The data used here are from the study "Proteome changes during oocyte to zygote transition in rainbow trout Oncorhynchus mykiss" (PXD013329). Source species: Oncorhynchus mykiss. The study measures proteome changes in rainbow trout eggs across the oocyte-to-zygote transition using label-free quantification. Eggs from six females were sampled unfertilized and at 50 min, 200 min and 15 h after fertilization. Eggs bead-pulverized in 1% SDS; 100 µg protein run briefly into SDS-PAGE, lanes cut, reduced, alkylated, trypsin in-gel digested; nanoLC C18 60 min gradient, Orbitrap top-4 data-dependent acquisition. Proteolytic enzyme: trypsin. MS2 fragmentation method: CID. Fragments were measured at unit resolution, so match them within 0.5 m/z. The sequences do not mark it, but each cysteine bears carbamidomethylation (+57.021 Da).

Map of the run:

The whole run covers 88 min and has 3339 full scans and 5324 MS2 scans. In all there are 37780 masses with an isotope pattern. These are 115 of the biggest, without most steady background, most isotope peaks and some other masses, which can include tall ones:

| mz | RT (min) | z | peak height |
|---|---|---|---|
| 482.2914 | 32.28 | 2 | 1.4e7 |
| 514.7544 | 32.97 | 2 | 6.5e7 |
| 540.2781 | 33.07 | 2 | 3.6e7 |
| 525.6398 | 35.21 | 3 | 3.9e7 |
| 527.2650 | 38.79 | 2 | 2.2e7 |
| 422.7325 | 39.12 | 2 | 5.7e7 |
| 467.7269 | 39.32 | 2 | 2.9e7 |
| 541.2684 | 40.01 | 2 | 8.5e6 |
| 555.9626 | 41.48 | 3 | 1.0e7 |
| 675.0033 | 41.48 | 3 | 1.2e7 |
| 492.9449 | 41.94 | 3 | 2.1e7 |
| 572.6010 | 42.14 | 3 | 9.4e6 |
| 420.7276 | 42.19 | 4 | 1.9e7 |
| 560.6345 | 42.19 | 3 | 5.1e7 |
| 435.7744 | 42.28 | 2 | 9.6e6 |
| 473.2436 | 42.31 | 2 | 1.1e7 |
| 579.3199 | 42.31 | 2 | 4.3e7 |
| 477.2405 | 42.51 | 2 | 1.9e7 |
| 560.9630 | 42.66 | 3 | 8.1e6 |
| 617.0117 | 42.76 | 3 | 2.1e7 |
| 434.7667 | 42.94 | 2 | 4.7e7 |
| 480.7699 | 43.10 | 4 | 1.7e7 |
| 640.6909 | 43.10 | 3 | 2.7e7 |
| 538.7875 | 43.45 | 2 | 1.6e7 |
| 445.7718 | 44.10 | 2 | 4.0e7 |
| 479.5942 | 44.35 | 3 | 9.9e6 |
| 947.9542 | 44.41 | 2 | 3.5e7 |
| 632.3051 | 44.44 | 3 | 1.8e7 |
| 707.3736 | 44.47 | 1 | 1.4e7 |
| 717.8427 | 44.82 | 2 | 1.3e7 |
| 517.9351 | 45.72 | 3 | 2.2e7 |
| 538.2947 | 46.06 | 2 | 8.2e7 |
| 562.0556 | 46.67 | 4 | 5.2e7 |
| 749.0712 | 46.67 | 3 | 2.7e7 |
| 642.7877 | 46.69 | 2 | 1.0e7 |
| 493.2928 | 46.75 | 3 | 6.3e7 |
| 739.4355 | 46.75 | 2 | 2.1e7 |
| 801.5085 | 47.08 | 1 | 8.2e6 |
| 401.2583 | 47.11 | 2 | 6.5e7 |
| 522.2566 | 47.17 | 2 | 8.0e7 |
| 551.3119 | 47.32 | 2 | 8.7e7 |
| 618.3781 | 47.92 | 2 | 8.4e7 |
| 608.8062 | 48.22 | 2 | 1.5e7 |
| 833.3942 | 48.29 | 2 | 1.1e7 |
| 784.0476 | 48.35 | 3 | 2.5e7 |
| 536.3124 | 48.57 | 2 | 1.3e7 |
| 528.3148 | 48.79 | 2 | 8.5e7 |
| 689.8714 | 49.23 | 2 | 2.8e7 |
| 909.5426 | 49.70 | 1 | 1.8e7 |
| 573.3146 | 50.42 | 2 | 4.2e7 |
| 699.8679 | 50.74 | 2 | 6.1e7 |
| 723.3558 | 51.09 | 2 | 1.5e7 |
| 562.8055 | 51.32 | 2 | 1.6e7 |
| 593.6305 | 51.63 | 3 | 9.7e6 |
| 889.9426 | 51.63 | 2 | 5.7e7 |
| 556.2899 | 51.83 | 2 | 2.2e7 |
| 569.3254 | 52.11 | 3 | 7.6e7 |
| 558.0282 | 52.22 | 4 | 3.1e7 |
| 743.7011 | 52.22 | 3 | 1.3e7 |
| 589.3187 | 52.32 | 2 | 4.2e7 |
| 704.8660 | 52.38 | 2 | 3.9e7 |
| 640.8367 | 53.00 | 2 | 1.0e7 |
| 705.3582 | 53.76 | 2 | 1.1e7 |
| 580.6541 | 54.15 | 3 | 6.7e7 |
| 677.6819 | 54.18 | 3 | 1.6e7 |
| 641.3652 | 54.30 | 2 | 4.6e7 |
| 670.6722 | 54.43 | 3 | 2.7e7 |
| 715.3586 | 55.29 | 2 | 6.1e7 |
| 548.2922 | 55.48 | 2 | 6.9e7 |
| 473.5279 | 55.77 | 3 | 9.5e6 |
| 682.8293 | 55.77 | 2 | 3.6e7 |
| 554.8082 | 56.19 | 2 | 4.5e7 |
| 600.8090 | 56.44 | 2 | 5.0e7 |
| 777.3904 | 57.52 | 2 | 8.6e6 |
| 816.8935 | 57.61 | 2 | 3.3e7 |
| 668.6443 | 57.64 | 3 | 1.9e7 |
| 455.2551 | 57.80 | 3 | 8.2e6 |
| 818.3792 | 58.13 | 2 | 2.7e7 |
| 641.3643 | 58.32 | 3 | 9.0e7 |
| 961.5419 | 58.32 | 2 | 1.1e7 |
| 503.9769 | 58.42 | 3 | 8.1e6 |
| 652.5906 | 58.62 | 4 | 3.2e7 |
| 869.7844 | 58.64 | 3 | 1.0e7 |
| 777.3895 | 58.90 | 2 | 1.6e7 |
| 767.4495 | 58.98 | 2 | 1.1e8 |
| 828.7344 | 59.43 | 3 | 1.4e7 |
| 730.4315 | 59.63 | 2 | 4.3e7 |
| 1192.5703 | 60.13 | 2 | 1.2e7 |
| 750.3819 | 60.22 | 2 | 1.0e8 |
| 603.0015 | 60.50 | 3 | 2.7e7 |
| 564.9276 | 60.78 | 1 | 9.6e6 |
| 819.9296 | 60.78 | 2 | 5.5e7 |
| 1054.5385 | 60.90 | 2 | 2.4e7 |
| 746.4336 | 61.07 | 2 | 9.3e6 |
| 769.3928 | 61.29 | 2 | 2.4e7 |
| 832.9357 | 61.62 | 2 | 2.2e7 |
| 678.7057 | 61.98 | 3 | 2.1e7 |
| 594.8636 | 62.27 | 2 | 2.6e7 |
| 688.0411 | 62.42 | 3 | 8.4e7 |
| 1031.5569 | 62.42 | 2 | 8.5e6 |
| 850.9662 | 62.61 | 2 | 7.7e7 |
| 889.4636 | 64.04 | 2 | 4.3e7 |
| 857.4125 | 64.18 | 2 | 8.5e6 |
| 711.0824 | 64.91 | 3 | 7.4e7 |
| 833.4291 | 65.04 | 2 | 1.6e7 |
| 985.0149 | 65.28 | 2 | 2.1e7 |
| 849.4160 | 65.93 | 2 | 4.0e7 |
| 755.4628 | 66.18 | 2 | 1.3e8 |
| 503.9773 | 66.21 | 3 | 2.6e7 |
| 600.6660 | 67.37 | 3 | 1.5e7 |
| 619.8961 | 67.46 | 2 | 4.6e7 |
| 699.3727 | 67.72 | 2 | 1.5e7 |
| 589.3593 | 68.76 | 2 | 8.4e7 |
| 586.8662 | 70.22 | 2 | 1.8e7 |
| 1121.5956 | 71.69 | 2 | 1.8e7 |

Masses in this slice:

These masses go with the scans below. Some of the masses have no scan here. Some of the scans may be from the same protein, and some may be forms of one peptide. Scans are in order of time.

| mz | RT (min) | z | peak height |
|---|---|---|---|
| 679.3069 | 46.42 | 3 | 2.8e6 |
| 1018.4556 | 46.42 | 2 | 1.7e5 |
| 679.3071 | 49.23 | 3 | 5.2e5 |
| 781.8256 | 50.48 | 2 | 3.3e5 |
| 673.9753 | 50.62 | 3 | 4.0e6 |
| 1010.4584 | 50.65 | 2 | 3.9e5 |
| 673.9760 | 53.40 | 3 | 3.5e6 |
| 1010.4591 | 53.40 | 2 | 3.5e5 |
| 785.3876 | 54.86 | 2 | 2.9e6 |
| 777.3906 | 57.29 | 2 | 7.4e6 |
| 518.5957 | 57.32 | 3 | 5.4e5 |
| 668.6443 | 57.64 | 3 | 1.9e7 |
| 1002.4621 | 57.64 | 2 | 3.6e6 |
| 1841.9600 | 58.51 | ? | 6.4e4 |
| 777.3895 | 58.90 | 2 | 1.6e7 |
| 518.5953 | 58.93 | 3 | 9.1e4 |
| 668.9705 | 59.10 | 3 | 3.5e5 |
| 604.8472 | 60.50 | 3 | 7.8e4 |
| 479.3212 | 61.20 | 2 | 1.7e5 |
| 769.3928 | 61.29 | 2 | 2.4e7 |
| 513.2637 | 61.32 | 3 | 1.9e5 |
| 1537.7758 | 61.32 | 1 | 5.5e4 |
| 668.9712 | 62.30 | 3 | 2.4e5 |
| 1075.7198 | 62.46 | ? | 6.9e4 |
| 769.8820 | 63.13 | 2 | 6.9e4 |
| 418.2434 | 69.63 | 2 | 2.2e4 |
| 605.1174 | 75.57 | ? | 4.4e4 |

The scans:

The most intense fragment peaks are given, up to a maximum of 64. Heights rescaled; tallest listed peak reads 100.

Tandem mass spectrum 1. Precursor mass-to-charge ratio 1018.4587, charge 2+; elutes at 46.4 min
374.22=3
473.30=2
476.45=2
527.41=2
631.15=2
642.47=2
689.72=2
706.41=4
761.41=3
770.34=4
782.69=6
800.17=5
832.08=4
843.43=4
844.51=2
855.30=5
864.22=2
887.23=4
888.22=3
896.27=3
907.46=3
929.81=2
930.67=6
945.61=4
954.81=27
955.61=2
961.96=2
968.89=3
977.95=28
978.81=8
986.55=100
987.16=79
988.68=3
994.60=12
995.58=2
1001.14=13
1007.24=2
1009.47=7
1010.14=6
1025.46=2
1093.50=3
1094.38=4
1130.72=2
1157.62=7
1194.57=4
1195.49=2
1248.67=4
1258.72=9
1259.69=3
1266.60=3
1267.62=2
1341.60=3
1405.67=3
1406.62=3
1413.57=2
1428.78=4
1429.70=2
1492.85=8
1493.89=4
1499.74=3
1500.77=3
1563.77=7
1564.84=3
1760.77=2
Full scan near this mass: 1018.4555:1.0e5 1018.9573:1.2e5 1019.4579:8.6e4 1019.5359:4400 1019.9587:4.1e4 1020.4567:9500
Annotated peaks: 476.45: y4; 770.34: y6 +M[Oxidation]M[Oxidation]; 907.46: y7 +H; 994.60: y8 +S; 1157.62: y9 +Y; 1258.72: y10 +T; 1405.67: y11 +F; 1492.85: y12 +S; 1563.77: y13 +A; 782.69: y13++; 832.08: y14++ +V; 896.27: y15++ +Q; 374.22: b3 +NMQ; 473.30: b4 +V; 1266.60: b11; 1760.77: b15; 527.41: b5-NH3; 761.41: b7-NH3; 1248.67: b11-H2O; 995.58: y8 13C; 1259.69: y10 13C; 1267.62: b11 13C; 1406.62: y11 13C; 1493.89: y12 13C; 1564.84: y13 13C
Top candidate: NMQVASFTYSHM[Oxidation]M[Oxidation]SLTR, 99%
From: Vitellogenin (vtg1, Q92093)

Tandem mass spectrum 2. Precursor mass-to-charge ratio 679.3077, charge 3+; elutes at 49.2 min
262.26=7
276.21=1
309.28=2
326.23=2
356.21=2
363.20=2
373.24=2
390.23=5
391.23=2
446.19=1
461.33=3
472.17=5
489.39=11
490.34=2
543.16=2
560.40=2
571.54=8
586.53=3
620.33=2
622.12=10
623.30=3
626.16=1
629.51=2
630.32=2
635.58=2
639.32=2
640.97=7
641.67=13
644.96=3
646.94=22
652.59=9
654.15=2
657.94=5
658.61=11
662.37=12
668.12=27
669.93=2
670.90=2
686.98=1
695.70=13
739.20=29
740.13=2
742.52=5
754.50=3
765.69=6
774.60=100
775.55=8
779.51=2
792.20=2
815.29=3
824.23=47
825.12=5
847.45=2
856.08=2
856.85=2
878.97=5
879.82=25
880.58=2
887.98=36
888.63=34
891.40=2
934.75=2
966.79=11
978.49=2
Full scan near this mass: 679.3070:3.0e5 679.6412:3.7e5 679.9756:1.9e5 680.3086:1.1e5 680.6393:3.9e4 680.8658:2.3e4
Annotated peaks: 754.50: y6; 571.54: y9++ +YSH; 622.12: y10++ +T; 695.70: y11++ +F; 739.20: y12++ +S; 774.60: y13++ +A; 824.23: y14++ +V; 887.98: y15++ +Q; 262.26: b2 +NM[Oxidation]; 390.23: b3 +Q; 489.39: b4 +V; 373.24: b3-NH3; 461.33: a4; 641.67: y16+++ or b11++; 490.34: b4 13C
Top candidate: NM[Oxidation]QVASFTYSHMM[Oxidation]SLTR, 85% / NM[Oxidation]QVASFTYSHM[Oxidation]MSLTR, 10%
Too few site-determining ions to place the modification firmly.
From: Vitellogenin (vtg1, Q92093)

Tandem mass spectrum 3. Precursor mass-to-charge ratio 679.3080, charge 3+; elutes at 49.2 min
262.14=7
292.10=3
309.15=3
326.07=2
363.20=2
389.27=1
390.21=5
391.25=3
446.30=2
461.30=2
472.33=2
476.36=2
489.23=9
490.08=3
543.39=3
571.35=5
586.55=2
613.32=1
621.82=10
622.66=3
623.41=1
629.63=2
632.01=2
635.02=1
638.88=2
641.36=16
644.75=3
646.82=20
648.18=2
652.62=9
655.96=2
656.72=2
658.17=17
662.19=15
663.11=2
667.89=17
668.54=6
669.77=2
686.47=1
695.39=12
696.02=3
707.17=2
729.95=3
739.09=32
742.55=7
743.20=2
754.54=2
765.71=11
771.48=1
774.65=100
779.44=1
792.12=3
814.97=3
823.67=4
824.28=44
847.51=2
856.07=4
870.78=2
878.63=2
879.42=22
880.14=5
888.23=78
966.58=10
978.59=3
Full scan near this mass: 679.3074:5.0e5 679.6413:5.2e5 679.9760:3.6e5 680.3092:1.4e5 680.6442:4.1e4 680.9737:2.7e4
Same precursor as scan 2 and at about the same time. Recurring here: scan 2's b4, y6, y9++, y10++, y11++, y12++, y13++ and y15++.
Annotated peaks: 754.54: y6; 446.30: y7++ +H; 978.59: y8 +S; 571.35: y9++ +Y; 621.82: y10++ +T; 695.39: y11++ +F; 739.09: y12++ +S; 774.65: y13++ +A; 888.23: y15++ +QV; 262.14: b2 +NM[Oxidation]; 390.21: b3 +Q; 489.23: b4 +V; 765.71: y13-H2O++ or y13-NH3++; 824.28: b14++ or y14++; 490.08: b4 13C
Top candidate: NM[Oxidation]QVASFTYSHMM[Oxidation]SLTR, 85% / NM[Oxidation]QVASFTYSHM[Oxidation]MSLTR, 15%
Too few site-determining ions to place the modification firmly.
From: Vitellogenin (vtg1, Q92093)

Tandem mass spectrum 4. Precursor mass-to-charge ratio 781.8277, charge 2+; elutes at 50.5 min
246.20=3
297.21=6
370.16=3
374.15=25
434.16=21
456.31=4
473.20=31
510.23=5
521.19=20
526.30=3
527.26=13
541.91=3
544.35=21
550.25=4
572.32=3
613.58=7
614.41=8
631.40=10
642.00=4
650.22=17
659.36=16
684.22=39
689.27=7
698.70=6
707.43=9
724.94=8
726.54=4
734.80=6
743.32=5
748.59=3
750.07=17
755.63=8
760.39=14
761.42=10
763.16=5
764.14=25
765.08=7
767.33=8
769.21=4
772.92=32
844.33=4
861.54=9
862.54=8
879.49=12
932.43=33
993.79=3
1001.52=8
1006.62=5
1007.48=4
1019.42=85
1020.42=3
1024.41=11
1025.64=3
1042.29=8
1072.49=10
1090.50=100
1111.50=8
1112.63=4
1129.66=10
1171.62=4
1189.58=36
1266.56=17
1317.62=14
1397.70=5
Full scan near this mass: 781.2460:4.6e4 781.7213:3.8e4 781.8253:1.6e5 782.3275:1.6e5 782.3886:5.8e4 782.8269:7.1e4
Against scan 1, the neutral mass is about 473.26 Da lighter. The peaks in common include that scan's b3, b4 and b11. Moved by the same mass: scan 1's y6 to 297.21 (y2 here), y7 to 434.16 (y3 here), y8 to 521.19 (y4 here), y9 to 684.22 (y5 here), y11 to 932.43 (y7 here).
Annotated peaks: 297.21: y2 +MM[Oxidation]; 434.16: y3 +H; 521.19: y4 +S; 684.22: y5 +Y; 932.43: y7 +FT; 1019.42: y8 +S; 510.23: y8++; 1090.50: y9 +A; 1189.58: y10 +V; 1317.62: y11 +Q; 659.36: y11++; 724.94: y12++ +M; 246.20: b2 +NM; 374.15: b3 +Q; 473.20: b4 +V; 544.35: b5 +A; 631.40: b6 +S; 879.49: b8 +FT; 1129.66: b10 +YS; 1266.56: b11 +H; 1397.70: b12 +M; 767.33: y6-H2O; 1001.52: y8-H2O; 1072.49: y9-H2O; 1171.62: y10-H2O; 456.31: b4-NH3; 526.30: b5-H2O; 527.26: b5-NH3; 614.41: b6-NH3; 760.39: b7-H2O; 861.54: b8-H2O; 1111.50: b10-H2O; 772.92: precursor-H2O++; 1020.42: y8 13C
Top candidate: NMQVASFTYSHMM[Oxidation], 80% / NMQVASFTYSHM[Oxidation]M, 15%
Too few site-determining ions to place the modification firmly.
From: Vitellogenin (vtg1, Q92093)

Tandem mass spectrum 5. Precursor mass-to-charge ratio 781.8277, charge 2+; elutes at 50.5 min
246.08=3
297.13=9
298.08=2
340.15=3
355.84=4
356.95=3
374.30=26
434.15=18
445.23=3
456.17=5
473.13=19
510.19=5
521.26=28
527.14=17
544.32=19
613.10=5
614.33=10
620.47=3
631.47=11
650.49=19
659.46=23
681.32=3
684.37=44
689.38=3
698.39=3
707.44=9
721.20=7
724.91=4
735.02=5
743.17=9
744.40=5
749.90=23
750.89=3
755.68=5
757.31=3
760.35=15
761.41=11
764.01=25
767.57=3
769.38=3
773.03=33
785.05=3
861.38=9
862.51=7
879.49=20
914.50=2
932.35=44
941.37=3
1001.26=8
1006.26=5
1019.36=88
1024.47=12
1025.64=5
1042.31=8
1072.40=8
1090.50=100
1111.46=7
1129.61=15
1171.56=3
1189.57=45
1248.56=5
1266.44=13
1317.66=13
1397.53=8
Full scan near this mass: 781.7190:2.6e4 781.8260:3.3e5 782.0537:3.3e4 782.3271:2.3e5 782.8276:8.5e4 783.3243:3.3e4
Against scan 1, the neutral mass is about 473.26 Da lighter. Shared peaks include scan 1's b3, b4 and b11. Moved by the same mass: that scan's y6 to 297.13 (y2 here), y7 to 434.15 (y3 here), y8 to 521.26 (y4 here), y9 to 684.37 (y5 here), y11 to 932.35 (y7 here).
Annotated peaks: 297.13: y2 +MM[Oxidation]; 434.15: y3 +H; 521.26: y4 +S; 684.37: y5 +Y; 932.35: y7 +FT; 1019.36: y8 +S; 510.19: y8++; 1090.50: y9 +A; 1189.57: y10 +V; 1317.66: y11 +Q; 659.46: y11++; 724.91: y12++ +M; 246.08: b2 +NM; 374.30: b3 +Q; 473.13: b4 +V; 544.32: b5 +A; 631.47: b6 +S; 879.49: b8 +FT; 1042.31: b9 +Y; 1129.61: b10 +S; 1266.44: b11 +H; 1397.53: b12 +M; 914.50: y7-H2O; 1072.40: y9-H2O; 1171.56: y10-H2O; 650.49: y11-H2O++; 456.17: b4-NH3; 527.14: b5-NH3; 614.33: b6-NH3; 760.35: b7-H2O; 861.38: b8-H2O; 1024.47: b9-H2O; 1111.46: b10-H2O; 1248.56: b11-H2O; 445.23: a4; 773.03: precursor-H2O++
Top candidate: NMQVASFTYSHMM[Oxidation], 85% / NMQVASFTYSHM[Oxidation]M, 10%
Too few site-determining ions to place the modification firmly.
From: Vitellogenin (vtg1, Q92093)

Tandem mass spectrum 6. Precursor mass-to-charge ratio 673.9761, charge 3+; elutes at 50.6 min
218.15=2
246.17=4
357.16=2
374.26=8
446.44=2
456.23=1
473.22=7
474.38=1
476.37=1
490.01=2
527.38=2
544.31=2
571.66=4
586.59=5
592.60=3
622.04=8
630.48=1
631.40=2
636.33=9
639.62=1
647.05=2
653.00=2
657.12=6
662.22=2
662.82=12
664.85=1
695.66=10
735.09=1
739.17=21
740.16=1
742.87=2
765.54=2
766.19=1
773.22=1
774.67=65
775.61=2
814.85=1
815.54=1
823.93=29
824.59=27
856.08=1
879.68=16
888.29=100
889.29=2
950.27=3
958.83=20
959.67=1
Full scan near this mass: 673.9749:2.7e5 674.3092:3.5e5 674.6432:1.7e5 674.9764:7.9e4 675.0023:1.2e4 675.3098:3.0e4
Relative to scan 2, this peptide measures about 15.99 Da lighter. Shared peaks include that scan's y9++, y10++, y11++, y12++, y13++, y14++ and y15++. Shifted by that mass: scan 2's b2 to 246.17, b3 to 374.26, b4 to 473.22.
Annotated peaks: 571.66: y9++; 622.04: y10++ +T; 695.66: y11++ +F; 739.17: y12++ +S; 774.67: y13++ +A; 823.93: y14++ +V; 888.29: y15++ +Q; 592.60: y15+++; 636.33: y16+++ +M; 246.17: b2 +NM; 374.26: b3 +Q; 473.22: b4 +V; 879.68: y15-NH3++ or b8; 474.38: b4 13C
Top candidate: NMQVASFTYSHMM[Oxidation]SLTR, 50% / NMQVASFTYSHM[Oxidation]MSLTR, 45%
Too few site-determining ions to place the modification firmly.
From: Vitellogenin (vtg1, Q92093)

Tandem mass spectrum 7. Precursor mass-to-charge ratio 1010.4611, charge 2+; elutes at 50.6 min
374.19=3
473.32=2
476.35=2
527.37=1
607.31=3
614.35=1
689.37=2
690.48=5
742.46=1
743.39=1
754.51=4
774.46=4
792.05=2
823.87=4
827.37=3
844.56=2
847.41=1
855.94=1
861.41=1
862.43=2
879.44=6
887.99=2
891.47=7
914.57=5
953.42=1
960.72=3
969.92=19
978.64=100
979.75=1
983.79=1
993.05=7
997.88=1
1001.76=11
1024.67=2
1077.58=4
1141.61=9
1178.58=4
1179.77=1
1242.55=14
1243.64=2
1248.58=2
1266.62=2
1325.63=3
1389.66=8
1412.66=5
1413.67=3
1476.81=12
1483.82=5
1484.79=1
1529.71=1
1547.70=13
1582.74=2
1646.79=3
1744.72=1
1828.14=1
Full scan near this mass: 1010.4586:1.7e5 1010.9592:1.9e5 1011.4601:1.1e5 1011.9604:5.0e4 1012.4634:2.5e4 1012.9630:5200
Relative to scan 2, the neutral mass is about 15.99 Da lighter. The peaks in common include scan 2's y6, y13++, y14++ and y15++. Moved by the same mass: that scan's b3 to 374.19, b4 to 473.32.
Annotated peaks: 476.35: y4; 607.31: y5 +M; 754.51: y6 +M[Oxidation]; 891.47: y7 +H; 978.64: y8 +S; 1141.61: y9 +Y; 1242.55: y10 +T; 1389.66: y11 +F; 1476.81: y12 +S; 1547.70: y13 +A; 774.46: y13++; 1646.79: y14 +V; 823.87: y14++; 887.99: y15++ +Q; 374.19: b3 +NMQ; 473.32: b4 +V; 879.44: b8; 1266.62: b11 +YSH; 1413.67: b12 +M[Oxidation]; 1529.71: y13-H2O; 614.35: b6-NH3; 861.41: b8-H2O; 862.43: b8-NH3; 1248.58: b11-H2O; 1001.76: precursor-H2O++; 979.75: y8 13C; 1243.64: y10 13C
Top candidate: NMQVASFTYSHM[Oxidation]MSLTR, 95% / NMQVASFTYSHMM[Oxidation]SLTR, 5%
Too few site-determining ions to place the modification firmly.
From: Vitellogenin (vtg1, Q92093)

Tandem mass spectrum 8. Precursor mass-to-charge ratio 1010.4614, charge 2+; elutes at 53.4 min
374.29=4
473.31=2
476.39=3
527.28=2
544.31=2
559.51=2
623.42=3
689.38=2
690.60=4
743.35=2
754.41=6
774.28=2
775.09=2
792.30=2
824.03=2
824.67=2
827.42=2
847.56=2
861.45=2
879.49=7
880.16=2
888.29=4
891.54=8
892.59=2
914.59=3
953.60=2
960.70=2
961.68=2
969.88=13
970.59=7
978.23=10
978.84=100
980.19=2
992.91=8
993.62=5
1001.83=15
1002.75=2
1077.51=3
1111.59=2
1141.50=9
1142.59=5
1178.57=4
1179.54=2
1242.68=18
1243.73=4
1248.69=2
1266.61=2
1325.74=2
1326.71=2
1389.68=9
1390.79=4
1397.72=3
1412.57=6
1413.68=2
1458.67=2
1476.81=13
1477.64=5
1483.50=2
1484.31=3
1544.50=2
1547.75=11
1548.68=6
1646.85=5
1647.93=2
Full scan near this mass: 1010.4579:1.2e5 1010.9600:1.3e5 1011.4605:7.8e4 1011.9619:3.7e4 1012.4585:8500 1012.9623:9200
Same precursor as scan 7, but 3 min later. A modification may sit on another residue here, which would move the fragments between the two sites. Recurring here: that scan's y7, y9, y10, y11, y12, y13, y14 and y14++.
Annotated peaks: 476.39: y4; 623.42: y5 +M[Oxidation]; 754.41: y6 +M; 891.54: y7 +H; 1141.50: y9 +YS; 1242.68: y10 +T; 1389.68: y11 +F; 1476.81: y12 +S; 1547.75: y13 +A; 1646.85: y14 +V; 824.03: y14++; 374.29: b3 +NMQ; 473.31: b4 +V; 544.31: b5 +A; 879.49: b8 +SFT; 1266.61: b11 +YSH; 1397.72: b12 +M; 1458.67: y12-H2O; 527.28: b5-NH3; 861.45: b8-H2O; 1111.59: b10-H2O; 1248.69: b11-H2O; 1001.83: precursor-H2O++; 892.59: y7 13C; 1142.59: y9 13C; 1243.73: y10 13C; 1390.79: y11 13C; 1477.64: y12 13C; 1548.68: y13 13C; 1647.93: y14 13C
Top candidate: NMQVASFTYSHMM[Oxidation]SLTR, 85% / NMQVASFTYSHM[Oxidation]MSLTR, 10%
Too few site-determining ions to place the modification firmly.
From: Vitellogenin (vtg1, Q92093)

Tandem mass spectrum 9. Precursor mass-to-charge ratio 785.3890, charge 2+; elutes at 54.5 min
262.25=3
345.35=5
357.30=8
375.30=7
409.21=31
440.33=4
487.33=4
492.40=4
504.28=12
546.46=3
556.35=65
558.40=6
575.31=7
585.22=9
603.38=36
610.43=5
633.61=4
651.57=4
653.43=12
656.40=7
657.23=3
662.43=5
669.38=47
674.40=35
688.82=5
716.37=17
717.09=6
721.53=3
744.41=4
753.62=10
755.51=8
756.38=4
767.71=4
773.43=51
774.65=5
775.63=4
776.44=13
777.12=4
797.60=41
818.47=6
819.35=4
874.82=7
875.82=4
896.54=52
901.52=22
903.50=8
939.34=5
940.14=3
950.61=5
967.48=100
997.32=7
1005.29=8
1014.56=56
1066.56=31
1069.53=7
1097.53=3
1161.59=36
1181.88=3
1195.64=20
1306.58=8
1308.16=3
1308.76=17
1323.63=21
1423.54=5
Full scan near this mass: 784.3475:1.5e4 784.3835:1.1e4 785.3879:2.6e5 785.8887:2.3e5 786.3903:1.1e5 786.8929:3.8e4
Annotated peaks: 262.25: y2 +DK; 409.21: y3 +M[Oxidation]; 556.35: y4 +F; 669.38: y5 +L; 797.60: y6 +Q; 896.54: y7 +V; 967.48: y8 +A; 1066.56: y9 +V; 1195.64: y10 +E; 1323.63: y11 +Q; 662.43: y11++; 375.30: b3 +M[Oxidation]VQ; 504.28: b4 +E; 603.38: b5 +V; 674.40: b6 +A; 773.43: b7 +V; 901.52: b8 +Q; 1014.56: b9 +L; 1161.59: b10 +F; 1308.76: b11 +M[Oxidation]; 950.61: y8-NH3; 653.43: y11-H2O++; 357.30: b3-H2O; 487.33: b4-NH3; 585.22: b5-H2O; 656.40: b6-H2O; 755.51: b7-H2O; 575.31: a5; 776.44: precursor-H2O++; 657.23: b6-H2O 13C
Top candidate: M[Oxidation]VQEVAVQLFM[Oxidation]DK, 99%
From: Vitellogenin (vtg1, Q92093)

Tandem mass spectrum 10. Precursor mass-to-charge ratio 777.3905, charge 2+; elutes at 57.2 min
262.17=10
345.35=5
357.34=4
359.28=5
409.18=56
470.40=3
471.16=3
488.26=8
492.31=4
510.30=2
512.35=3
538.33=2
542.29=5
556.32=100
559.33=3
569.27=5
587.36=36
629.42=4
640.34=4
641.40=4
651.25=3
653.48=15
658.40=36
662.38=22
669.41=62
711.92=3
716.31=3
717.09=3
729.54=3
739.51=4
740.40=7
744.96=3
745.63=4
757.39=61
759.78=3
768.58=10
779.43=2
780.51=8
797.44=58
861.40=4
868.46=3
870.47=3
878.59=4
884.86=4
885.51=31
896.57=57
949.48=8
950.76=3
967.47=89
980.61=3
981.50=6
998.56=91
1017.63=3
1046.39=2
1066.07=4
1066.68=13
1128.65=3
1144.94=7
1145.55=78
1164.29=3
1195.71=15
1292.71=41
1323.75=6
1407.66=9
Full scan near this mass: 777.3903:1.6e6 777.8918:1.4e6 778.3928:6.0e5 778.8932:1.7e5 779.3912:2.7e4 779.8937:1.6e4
Compared with scan 9, this peptide measures about 16.00 Da lighter. Shared peaks include scan 9's y5, y6, y7, y8, y9, y10, y11 and y11++. Shifted by that mass: scan 9's b3 to 359.28, b4 to 488.26, b5 to 587.36, b6 to 658.40, b7 to 757.39.
Annotated peaks: 262.17: y2 +DK; 409.18: y3 +M[Oxidation]; 556.32: y4 +F; 669.41: y5 +L; 797.44: y6 +Q; 896.57: y7 +V; 967.47: y8 +A; 1066.68: y9 +V; 1195.71: y10 +E; 1323.75: y11 +Q; 662.38: y11++; 711.92: y12++ +V; 359.28: b3 +MVQ; 488.26: b4 +E; 587.36: b5 +V; 658.40: b6 +A; 757.39: b7 +V; 885.51: b8 +Q; 998.56: b9 +L; 1145.55: b10 +F; 1292.71: b11 +M[Oxidation]; 1407.66: b12 +D; 538.33: y4-H2O; 779.43: y6-H2O; 780.51: y6-NH3; 878.59: y7-H2O; 949.48: y8-H2O; 653.48: y11-H2O++; 470.40: b4-H2O; 471.16: b4-NH3; 569.27: b5-H2O; 640.34: b6-H2O; 641.40: b6-NH3; 739.51: b7-H2O; 740.40: b7-NH3; 868.46: b8-NH3; 980.61: b9-H2O; 981.50: b9-NH3; 1128.65: b10-NH3; 559.33: a5; 729.54: a7; 768.58: precursor-H2O++
Top candidate: MVQEVAVQLFM[Oxidation]DK, 99%
From: Vitellogenin (vtg1, Q92093)

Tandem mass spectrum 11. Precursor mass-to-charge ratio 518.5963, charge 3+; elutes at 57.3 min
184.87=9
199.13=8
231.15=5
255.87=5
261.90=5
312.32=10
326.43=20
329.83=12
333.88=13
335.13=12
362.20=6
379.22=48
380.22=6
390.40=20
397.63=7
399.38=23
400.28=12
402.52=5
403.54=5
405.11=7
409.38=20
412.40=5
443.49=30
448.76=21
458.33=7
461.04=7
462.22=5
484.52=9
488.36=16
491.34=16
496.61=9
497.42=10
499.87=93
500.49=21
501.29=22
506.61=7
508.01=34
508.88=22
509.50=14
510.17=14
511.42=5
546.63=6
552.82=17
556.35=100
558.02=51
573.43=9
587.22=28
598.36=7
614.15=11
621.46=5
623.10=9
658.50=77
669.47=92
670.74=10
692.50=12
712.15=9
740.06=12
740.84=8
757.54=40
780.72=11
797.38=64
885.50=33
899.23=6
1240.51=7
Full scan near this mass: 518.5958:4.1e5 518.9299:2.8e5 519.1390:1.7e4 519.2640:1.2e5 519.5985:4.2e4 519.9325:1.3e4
The same neutral mass as scan 10, in a different charge state and at about the same time. The peaks in common include scan 10's b6, b7, b8, y3, y4, y5, y6 and y12++.
Annotated peaks: 409.38: y3 +M[Oxidation]DK; 556.35: y4 +F; 669.47: y5 +L; 797.38: y6 +Q; 399.38: y6++; 448.76: y7++ +V; 484.52: y8++ +A; 598.36: y10++ +EV; 712.15: y12++ +VQ; 231.15: b2 +MV; 488.36: b4 +QE; 587.22: b5 +V; 658.50: b6 +A; 329.83: b6++; 757.54: b7 +V; 379.22: b7++; 885.50: b8 +Q; 443.49: b8++; 499.87: b9++ +L; 573.43: b10++ +F; 390.40: y6-H2O++
Top candidate: MVQEVAVQLFM[Oxidation]DK, 99%
From: Vitellogenin (vtg1, Q92093)

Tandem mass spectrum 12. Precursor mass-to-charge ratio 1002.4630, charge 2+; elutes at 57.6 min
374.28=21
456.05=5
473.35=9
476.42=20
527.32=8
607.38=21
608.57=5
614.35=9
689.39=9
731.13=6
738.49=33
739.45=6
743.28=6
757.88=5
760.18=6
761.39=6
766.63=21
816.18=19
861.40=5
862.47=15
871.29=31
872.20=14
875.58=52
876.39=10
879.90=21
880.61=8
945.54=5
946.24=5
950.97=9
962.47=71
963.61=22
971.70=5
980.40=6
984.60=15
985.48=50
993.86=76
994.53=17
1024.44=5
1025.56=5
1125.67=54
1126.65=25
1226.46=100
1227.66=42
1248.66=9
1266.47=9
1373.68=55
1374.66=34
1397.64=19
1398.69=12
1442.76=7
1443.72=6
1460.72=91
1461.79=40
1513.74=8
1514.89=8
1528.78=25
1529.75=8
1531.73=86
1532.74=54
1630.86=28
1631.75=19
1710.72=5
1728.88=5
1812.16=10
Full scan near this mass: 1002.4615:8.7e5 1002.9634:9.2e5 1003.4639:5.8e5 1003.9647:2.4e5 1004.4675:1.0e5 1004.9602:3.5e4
Relative to scan 7, this peptide measures about 16.00 Da lighter. The peaks in common include that scan's b3, b4, y4 and y5. Moved by the same mass: scan 7's b12 to 1397.64, y6 to 738.49, y7 to 875.58, y8 to 962.47, y9 to 1125.67.
Annotated peaks: 476.42: y4; 607.38: y5 +M; 738.49: y6 +M; 875.58: y7 +H; 962.47: y8 +S; 1125.67: y9 +Y; 1373.68: y11 +FT; 1460.72: y12 +S; 731.13: y12++; 1531.73: y13 +A; 766.63: y13++; 1630.86: y14 +V; 816.18: y14++; 879.90: y15++ +Q; 374.28: b3 +NMQ; 473.35: b4 +V; 1397.64: b12; 1528.78: b13 +M; 1728.88: b15 +SL; 1442.76: y12-H2O; 1513.74: y13-H2O; 527.32: b5-NH3; 614.35: b6-NH3; 761.39: b7-NH3; 861.40: b8-H2O; 862.47: b8-NH3; 1024.44: b9-H2O; 1248.66: b11-H2O; 1710.72: b15-H2O; 993.86: precursor-H2O++; 608.57: y5 13C; 739.45: y6 13C; 876.39: y7 13C; 963.61: y8 13C; 1126.65: y9 13C; 1374.66: y11 13C; 1398.69: b12 13C; 1461.79: y12 13C; 1514.89: y13-H2O 13C; 1529.75: b13 13C; 1532.74: y13 13C; 1631.75: y14 13C
Top candidate: NMQVASFTYSHMMSLTR, 99%
From: Vitellogenin (vtg1, Q92093)

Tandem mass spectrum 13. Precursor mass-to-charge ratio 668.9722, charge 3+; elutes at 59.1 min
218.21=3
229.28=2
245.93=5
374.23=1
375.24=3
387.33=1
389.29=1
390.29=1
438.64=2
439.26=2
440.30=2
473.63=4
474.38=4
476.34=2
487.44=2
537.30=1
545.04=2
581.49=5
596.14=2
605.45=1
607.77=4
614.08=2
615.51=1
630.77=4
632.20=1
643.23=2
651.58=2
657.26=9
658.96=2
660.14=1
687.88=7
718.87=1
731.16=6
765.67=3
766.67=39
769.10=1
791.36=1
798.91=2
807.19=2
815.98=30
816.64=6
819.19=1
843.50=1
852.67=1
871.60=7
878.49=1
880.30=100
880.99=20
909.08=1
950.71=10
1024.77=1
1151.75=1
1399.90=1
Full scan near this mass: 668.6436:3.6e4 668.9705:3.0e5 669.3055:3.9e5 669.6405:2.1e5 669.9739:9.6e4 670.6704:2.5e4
Annotated peaks: 476.34: y4; 614.08: y10++; 731.16: y12++ +SF; 766.67: y13++ +A; 815.98: y14++ +V; 245.93: b2 +NM; 375.24: b3 +Q[Deamidated]; 474.38: b4 +V; 765.67: b13++; 871.60: y15-H2O++; 218.21: a2; 880.30: y15++ or b8
Top candidate: NMQ[Deamidated]VASFTYSHMMSLTR, 45% / N[Deamidated]MQVASFTYSHMMSLTR, 10% / something else, 45%
Too few site-determining ions to place the modification firmly.
From: Vitellogenin (vtg1, Q92093), if the peptide is right

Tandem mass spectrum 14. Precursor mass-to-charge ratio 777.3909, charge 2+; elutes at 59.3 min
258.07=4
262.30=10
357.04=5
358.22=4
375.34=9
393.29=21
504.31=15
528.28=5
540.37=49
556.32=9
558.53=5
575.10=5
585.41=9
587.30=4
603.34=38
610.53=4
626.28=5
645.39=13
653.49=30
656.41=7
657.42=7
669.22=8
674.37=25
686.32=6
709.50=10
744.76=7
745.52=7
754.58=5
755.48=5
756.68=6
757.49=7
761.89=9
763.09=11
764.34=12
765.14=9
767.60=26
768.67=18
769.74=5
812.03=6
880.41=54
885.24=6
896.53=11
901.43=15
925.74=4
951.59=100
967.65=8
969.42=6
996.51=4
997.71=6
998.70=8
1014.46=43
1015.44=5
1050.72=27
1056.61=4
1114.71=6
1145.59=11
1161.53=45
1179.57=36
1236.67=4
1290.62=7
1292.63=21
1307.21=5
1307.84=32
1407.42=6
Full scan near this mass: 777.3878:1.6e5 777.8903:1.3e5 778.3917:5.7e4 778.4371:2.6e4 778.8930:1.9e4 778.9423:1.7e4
Against scan 9, the neutral mass is about 16.00 Da lighter. Shared peaks include that scan's b3, b4, b5, b6, b8, b9, b10 and y2. Moved by the same mass: scan 9's b11 to 1292.63, y3 to 393.29, y4 to 540.37, y5 to 653.49, y7 to 880.41.
Annotated peaks: 262.30: y2 +DK; 393.29: y3 +M; 540.37: y4 +F; 653.49: y5 +L; 880.41: y7 +VQ; 951.59: y8 +A; 1050.72: y9 +V; 1179.57: y10 +E; 1307.84: y11 +Q; 375.34: b3 +M[Oxidation]VQ; 504.31: b4 +E; 603.34: b5 +V; 674.37: b6 +A; 901.43: b8 +VQ; 1014.46: b9 +L; 1161.53: b10 +F; 1292.63: b11 +M; 764.34: y6-NH3; 1290.62: y11-NH3; 645.39: y11-H2O++; 585.41: b5-H2O; 656.41: b6-H2O; 657.42: b6-NH3; 755.48: b7-H2O; 996.51: b9-H2O; 997.71: b9-NH3; 745.52: a7; 1015.44: b9 13C
Top candidate: M[Oxidation]VQEVAVQLFMDK, 99%
From: Vitellogenin (vtg1, Q92093)

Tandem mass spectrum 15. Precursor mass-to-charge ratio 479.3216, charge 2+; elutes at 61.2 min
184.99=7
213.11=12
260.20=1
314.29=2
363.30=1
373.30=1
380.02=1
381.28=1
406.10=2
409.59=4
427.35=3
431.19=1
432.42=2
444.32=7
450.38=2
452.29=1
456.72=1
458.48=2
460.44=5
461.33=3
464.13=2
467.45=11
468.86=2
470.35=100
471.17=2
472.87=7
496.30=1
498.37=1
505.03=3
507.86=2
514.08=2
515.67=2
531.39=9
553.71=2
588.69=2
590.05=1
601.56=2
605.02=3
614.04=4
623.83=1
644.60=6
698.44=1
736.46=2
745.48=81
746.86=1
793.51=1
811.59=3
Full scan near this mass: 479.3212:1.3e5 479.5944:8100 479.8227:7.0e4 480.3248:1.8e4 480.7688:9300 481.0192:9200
Annotated peaks: 460.44: y4; 531.39: y5 +A; 644.60: y6 +L; 745.48: y7 +T; 213.11: b2 +VI; 314.29: b3 +T; 427.35: b4 +L; 811.59: b8; 470.35: precursor-H2O++
Top candidate: VITLASILK, 99%
From: Vitellogenin (vtg1, Q92093)

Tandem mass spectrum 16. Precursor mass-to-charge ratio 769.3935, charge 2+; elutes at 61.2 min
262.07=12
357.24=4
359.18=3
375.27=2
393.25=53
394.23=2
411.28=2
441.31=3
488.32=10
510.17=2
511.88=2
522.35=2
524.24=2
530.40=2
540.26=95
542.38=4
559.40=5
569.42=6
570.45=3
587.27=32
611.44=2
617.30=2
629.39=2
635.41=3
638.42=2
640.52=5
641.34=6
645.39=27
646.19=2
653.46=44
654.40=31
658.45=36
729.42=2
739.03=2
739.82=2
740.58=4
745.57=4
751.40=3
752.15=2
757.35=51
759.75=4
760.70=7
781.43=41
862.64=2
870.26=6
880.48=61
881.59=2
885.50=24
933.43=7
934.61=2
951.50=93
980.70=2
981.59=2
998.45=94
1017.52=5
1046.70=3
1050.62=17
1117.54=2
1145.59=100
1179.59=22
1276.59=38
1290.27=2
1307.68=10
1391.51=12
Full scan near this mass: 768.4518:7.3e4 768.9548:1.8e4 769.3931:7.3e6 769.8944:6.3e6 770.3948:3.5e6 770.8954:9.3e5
Against scan 10, this peptide measures about 15.99 Da lighter. Shared peaks include that scan's b4, b5, b6, b7, b8, b9, b10 and y2. Moved by the same mass: scan 10's b11 to 1276.59, b12 to 1391.51, y3 to 393.25, y4 to 540.26, y5 to 653.46.
Annotated peaks: 262.07: y2 +DK; 393.25: y3 +M; 540.26: y4 +F; 653.46: y5 +L; 781.43: y6 +Q; 880.48: y7 +V; 951.50: y8 +A; 1050.62: y9 +V; 1179.59: y10 +E; 1307.68: y11 +Q; 359.18: b3 +MVQ; 488.32: b4 +E; 587.27: b5 +V; 658.45: b6 +A; 757.35: b7 +V; 885.50: b8 +Q; 998.45: b9 +L; 1145.59: b10 +F; 1276.59: b11 +M; 1391.51: b12 +D; 522.35: y4-H2O; 635.41: y5-H2O; 933.43: y8-H2O; 645.39: y11-H2O++; 569.42: b5-H2O; 641.34: b6-NH3; 981.59: b9-NH3; 559.40: a5; 1117.54: a10; 394.23: y3 13C; 881.59: y7 13C; 934.61: y8-H2O 13C
Top candidate: MVQEVAVQLFMDK, 99%
From: Vitellogenin (vtg1, Q92093)

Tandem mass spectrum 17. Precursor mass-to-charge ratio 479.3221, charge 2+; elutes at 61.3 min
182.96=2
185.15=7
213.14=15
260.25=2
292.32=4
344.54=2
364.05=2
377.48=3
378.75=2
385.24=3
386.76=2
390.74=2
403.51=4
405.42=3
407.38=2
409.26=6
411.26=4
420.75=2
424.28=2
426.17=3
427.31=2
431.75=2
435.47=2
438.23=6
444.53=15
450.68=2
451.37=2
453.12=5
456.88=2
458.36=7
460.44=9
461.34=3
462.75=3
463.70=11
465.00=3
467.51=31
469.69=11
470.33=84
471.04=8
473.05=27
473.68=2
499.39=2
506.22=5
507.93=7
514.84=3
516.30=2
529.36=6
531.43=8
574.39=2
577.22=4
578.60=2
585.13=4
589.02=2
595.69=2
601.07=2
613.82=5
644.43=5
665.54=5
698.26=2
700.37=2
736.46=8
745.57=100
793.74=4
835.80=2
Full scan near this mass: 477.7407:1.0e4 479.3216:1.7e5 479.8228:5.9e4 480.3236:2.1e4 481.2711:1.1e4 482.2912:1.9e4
The same precursor as scan 15 and at about the same time. The peaks in common include that scan's b2, y4, y5, y6 and y7.
Annotated peaks: 460.44: y4; 531.43: y5 +A; 644.43: y6 +L; 745.57: y7 +T; 213.14: b2 +VI; 409.26: b4-H2O; 185.15: a2; 470.33: precursor-H2O++; 461.34: y4 13C
Top candidate: VITLASILK, 99%
From: Vitellogenin (vtg1, Q92093)

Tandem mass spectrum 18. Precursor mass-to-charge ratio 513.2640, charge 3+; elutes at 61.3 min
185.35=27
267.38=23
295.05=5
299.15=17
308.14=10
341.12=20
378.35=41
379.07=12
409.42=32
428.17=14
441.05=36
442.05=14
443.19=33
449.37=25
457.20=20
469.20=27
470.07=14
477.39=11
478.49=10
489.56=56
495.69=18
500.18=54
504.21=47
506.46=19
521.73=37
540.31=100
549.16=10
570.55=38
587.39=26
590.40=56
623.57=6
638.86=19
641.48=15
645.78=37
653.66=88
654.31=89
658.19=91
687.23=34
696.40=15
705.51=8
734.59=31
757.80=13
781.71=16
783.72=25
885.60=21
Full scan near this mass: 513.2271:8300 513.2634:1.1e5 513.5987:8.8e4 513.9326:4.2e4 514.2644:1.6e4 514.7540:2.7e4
Same neutral mass as scan 16, in a different charge state and at about the same time. The peaks in common include scan 16's b5, b8, y4 and y5.
Annotated peaks: 540.31: y4; 653.66: y5 +L; 441.05: y7++ +VQ; 590.40: y10++ +EVA; 654.31: y11++ +Q; 587.39: b5; 885.60: b8 +AVQ; 443.19: b8++; 500.18: b9++ +L; 638.86: b11++ +FM; 696.40: b12++ +D; 341.12: b3-H2O
Top candidate: MVQEVAVQLFMDK, 99%
From: Vitellogenin (vtg1, Q92093)

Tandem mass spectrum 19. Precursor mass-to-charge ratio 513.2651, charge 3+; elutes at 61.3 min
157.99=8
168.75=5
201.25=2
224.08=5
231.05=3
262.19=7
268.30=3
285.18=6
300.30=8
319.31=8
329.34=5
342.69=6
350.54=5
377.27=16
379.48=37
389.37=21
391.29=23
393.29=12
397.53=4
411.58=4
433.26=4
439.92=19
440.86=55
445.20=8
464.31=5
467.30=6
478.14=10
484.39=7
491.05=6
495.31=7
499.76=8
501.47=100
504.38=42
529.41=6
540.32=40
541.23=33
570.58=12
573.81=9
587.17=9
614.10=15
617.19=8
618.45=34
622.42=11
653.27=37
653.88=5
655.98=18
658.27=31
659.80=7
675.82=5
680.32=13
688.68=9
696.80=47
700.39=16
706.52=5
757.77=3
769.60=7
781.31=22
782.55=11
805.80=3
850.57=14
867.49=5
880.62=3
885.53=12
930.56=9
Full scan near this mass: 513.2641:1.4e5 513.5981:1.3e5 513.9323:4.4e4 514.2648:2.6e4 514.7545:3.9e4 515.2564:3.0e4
The same neutral mass as scan 16, in a different charge state and at about the same time. Shared peaks include scan 16's b6, b8, y2, y3, y4, y5, y6 and y7.
Annotated peaks: 262.19: y2 +DK; 393.29: y3 +M; 540.32: y4 +F; 653.27: y5 +L; 781.31: y6 +Q; 391.29: y6++; 880.62: y7 +V; 440.86: y7++; 231.05: b2 +MV; 587.17: b5 +QEV; 658.27: b6 +A; 379.48: b7++ +V; 885.53: b8 +Q; 499.76: b9++ +L; 696.80: b12++ +FMD; 867.49: b8-H2O
Top candidate: MVQEVAVQLFMDK, 99%
From: Vitellogenin (vtg1, Q92093)

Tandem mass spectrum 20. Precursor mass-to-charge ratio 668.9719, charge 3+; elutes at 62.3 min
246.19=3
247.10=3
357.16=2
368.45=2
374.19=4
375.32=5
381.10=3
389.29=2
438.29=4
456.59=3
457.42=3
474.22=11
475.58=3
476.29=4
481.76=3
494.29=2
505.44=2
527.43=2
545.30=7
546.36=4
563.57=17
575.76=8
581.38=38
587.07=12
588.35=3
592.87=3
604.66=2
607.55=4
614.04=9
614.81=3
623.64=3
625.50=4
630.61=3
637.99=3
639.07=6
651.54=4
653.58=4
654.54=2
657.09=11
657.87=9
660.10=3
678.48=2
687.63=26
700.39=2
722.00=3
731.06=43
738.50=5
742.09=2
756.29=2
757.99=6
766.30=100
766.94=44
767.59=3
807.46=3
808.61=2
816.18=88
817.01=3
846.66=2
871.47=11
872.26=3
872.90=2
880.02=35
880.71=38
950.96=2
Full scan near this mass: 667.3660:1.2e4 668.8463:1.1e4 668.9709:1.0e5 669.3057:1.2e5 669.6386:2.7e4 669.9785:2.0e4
Relative to scan 12, the neutral mass is about 0.98 Da heavier. Recurring here: scan 12's y4, y6, y12++, y13++, y14++ and y15++.
Annotated peaks: 389.29: y3 +LTR; 476.29: y4 +S; 738.50: y6 +MM; 563.57: y9++ +YSH; 614.04: y10++ +T; 687.63: y11++ +F; 731.06: y12++ +S; 766.30: y13++ +A; 816.18: y14++ +V; 880.02: y15++ +Q; 587.07: y15+++; 375.32: b3 +N[Deamidated]MQ; 474.22: b4 +V; 545.30: b5 +A; 357.16: b3-H2O
Top candidate: N[Deamidated]MQVASFTYSHMMSLTR, 95%
From: Vitellogenin (vtg1, Q92093)

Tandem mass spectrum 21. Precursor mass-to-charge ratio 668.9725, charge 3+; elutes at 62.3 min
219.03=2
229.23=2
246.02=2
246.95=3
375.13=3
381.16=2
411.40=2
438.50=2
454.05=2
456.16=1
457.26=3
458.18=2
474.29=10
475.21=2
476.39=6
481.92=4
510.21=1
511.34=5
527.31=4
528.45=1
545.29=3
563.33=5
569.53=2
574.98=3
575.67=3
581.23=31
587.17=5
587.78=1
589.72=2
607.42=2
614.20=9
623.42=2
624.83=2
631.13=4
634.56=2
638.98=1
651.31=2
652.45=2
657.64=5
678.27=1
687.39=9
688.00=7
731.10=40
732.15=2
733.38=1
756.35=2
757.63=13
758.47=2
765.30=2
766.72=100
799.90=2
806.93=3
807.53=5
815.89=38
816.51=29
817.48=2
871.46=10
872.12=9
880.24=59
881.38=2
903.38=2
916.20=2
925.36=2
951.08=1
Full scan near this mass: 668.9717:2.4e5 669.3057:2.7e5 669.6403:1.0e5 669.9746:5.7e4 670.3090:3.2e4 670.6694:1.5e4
The same precursor as scan 20 and at about the same time. A modification may sit on another residue here, which would move the fragments between the two sites. Shared peaks include scan 20's b4, b5, y4, y9++, y11++, y12++, y13++ and y14++.
Annotated peaks: 476.39: y4; 563.33: y9++; 687.39: y11++ +FT; 731.10: y12++ +S; 766.72: y13++ +A; 815.89: y14++ +V; 375.13: b3 +NMQ[Deamidated]; 474.29: b4 +V; 545.29: b5 +A; 765.30: b13++; 757.63: y13-H2O++; 806.93: y14-H2O++; 871.46: y15-H2O++; 457.26: b4-NH3; 527.31: b5-H2O; 756.35: b13-H2O++; 614.20: b6-H2O or y10++; 880.24: y15++ or b8; 475.21: b4 13C; 528.45: b5-H2O 13C
Top candidate: NMQ[Deamidated]VASFTYSHMMSLTR, 55% / N[Deamidated]MQVASFTYSHMMSLTR, 40%
Too few site-determining ions to place the modification firmly.
From: Vitellogenin (vtg1, Q92093)

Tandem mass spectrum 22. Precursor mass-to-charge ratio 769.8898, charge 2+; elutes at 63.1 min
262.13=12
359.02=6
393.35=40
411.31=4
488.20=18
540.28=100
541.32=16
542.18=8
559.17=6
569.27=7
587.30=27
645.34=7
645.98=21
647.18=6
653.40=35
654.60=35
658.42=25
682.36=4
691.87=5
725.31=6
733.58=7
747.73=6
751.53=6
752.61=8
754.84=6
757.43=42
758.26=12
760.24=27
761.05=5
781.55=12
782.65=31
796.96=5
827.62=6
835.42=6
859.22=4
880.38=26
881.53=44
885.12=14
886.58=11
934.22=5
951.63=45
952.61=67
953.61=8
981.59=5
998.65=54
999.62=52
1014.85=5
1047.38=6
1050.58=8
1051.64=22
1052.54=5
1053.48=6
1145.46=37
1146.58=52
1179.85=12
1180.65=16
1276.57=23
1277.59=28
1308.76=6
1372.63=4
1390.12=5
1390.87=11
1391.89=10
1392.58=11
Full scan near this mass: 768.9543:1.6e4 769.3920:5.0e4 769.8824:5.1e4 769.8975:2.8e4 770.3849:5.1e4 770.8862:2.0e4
Compared with scan 19, the neutral mass is about 0.99 Da heavier. The peaks in common include that scan's b5, b6, y2, y3, y4 and y5.
Annotated peaks: 262.13: y2 +DK; 393.35: y3 +M; 540.28: y4 +F; 653.40: y5 +L; 782.65: y6 +Q[Deamidated]; 881.53: y7 +V; 952.61: y8 +A; 1051.64: y9 +V; 1180.65: y10 +E; 1308.76: y11 +Q; 488.20: b4; 587.30: b5 +V; 658.42: b6 +A; 757.43: b7 +V; 886.58: b8 +Q[Deamidated]; 1146.58: b10 +LF; 1277.59: b11 +M; 1392.58: b12 +D; 645.98: y11-H2O++; 569.27: b5-H2O; 981.59: b9-H2O; 541.32: y4 13C; 758.26: b7 13C; 953.61: y8 13C; 1052.54: y9 13C
Top candidate: MVQEVAVQ[Deamidated]LFMDK, 80% / MVQEVAVQLFMDK as its M+1 isotope, 5%
A deamidated peptide is hard to tell from a heavier isotope of the unmodified one.
From: Vitellogenin (vtg1, Q92093)

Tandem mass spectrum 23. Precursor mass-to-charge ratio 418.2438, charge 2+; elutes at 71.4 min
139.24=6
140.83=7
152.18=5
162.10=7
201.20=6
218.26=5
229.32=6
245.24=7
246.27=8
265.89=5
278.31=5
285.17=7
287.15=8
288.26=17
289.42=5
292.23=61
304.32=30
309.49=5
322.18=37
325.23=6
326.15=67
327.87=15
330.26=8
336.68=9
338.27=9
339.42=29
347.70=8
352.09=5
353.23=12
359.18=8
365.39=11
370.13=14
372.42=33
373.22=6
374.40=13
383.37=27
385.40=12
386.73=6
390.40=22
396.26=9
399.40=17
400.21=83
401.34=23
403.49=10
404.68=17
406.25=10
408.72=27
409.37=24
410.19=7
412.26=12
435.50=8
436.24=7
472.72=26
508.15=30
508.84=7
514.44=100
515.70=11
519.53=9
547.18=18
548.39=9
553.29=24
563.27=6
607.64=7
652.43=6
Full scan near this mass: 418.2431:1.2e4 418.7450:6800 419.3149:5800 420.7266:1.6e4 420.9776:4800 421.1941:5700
Annotated peaks: 288.26: y2 +LR; 514.44: y4 +PE; 326.15: y5++ +H; 322.18: b3 +ALH; 304.32: b3-H2O; 409.37: precursor-H2O++
Top candidate: ALHPELR, 75% / something else, 25%
From: Vitellogenin (vtg1, Q92093), if the peptide is right

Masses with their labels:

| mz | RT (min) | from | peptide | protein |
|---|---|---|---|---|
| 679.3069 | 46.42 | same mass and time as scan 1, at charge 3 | NMQVASFTYSHM[Oxidation]M[Oxidation]SLTR | vtg1 |
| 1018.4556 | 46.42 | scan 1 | NMQVASFTYSHM[Oxidation]M[Oxidation]SLTR | vtg1 |
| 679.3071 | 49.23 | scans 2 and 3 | NM[Oxidation]QVASFTYSHMM[Oxidation]SLTR (site uncertain) | vtg1 |
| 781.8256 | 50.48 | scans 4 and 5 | NMQVASFTYSHMM[Oxidation] (site uncertain) | vtg1 |
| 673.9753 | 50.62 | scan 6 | NMQVASFTYSHMM[Oxidation]SLTR (site uncertain) | vtg1 |
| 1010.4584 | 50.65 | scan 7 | NMQVASFTYSHM[Oxidation]MSLTR (site uncertain) | vtg1 |
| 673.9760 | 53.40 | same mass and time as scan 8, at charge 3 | NMQVASFTYSHMM[Oxidation]SLTR (site uncertain) | vtg1 |
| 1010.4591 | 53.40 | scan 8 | NMQVASFTYSHMM[Oxidation]SLTR (site uncertain) | vtg1 |
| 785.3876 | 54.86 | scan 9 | M[Oxidation]VQEVAVQLFM[Oxidation]DK | vtg1 |
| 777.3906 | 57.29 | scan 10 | MVQEVAVQLFM[Oxidation]DK | vtg1 |
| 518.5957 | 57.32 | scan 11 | MVQEVAVQLFM[Oxidation]DK | vtg1 |
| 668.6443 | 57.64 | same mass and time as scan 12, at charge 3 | NMQVASFTYSHMMSLTR | vtg1 |
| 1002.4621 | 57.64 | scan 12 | NMQVASFTYSHMMSLTR | vtg1 |
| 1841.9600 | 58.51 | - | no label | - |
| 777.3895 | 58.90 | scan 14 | M[Oxidation]VQEVAVQLFMDK | vtg1 |
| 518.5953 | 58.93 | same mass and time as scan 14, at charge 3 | M[Oxidation]VQEVAVQLFMDK | vtg1 |
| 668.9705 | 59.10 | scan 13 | NMQ[Deamidated]VASFTYSHMMSLTR (only a guess) | vtg1, if the peptide is right |
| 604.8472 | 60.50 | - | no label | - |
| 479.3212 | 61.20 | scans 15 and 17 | VITLASILK | vtg1 |
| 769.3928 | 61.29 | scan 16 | MVQEVAVQLFMDK | vtg1 |
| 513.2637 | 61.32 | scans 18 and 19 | MVQEVAVQLFMDK | vtg1 |
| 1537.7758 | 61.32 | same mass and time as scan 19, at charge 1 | MVQEVAVQLFMDK | vtg1 |
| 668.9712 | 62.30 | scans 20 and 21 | N[Deamidated]MQVASFTYSHMMSLTR | vtg1 |
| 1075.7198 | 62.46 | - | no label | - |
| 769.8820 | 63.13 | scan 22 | MVQEVAVQ[Deamidated]LFMDK (uncertain) | vtg1 |
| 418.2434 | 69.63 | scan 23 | ALHPELR (uncertain) | vtg1, if the peptide is right |
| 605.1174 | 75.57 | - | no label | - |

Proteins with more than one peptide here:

- Scans 1, 2, 3, 4, 5, 6, 7, 8, 9, 10, 11, 12, 14, 15, 16, 17, 18, 19, 20, 21 and 22: 4 peptides of Vitellogenin (vtg1, Q92093). These scans cover residues 532-544, 568-576 and 580-596 of its 1659 residues. Scans 13 and 23 may belong here too.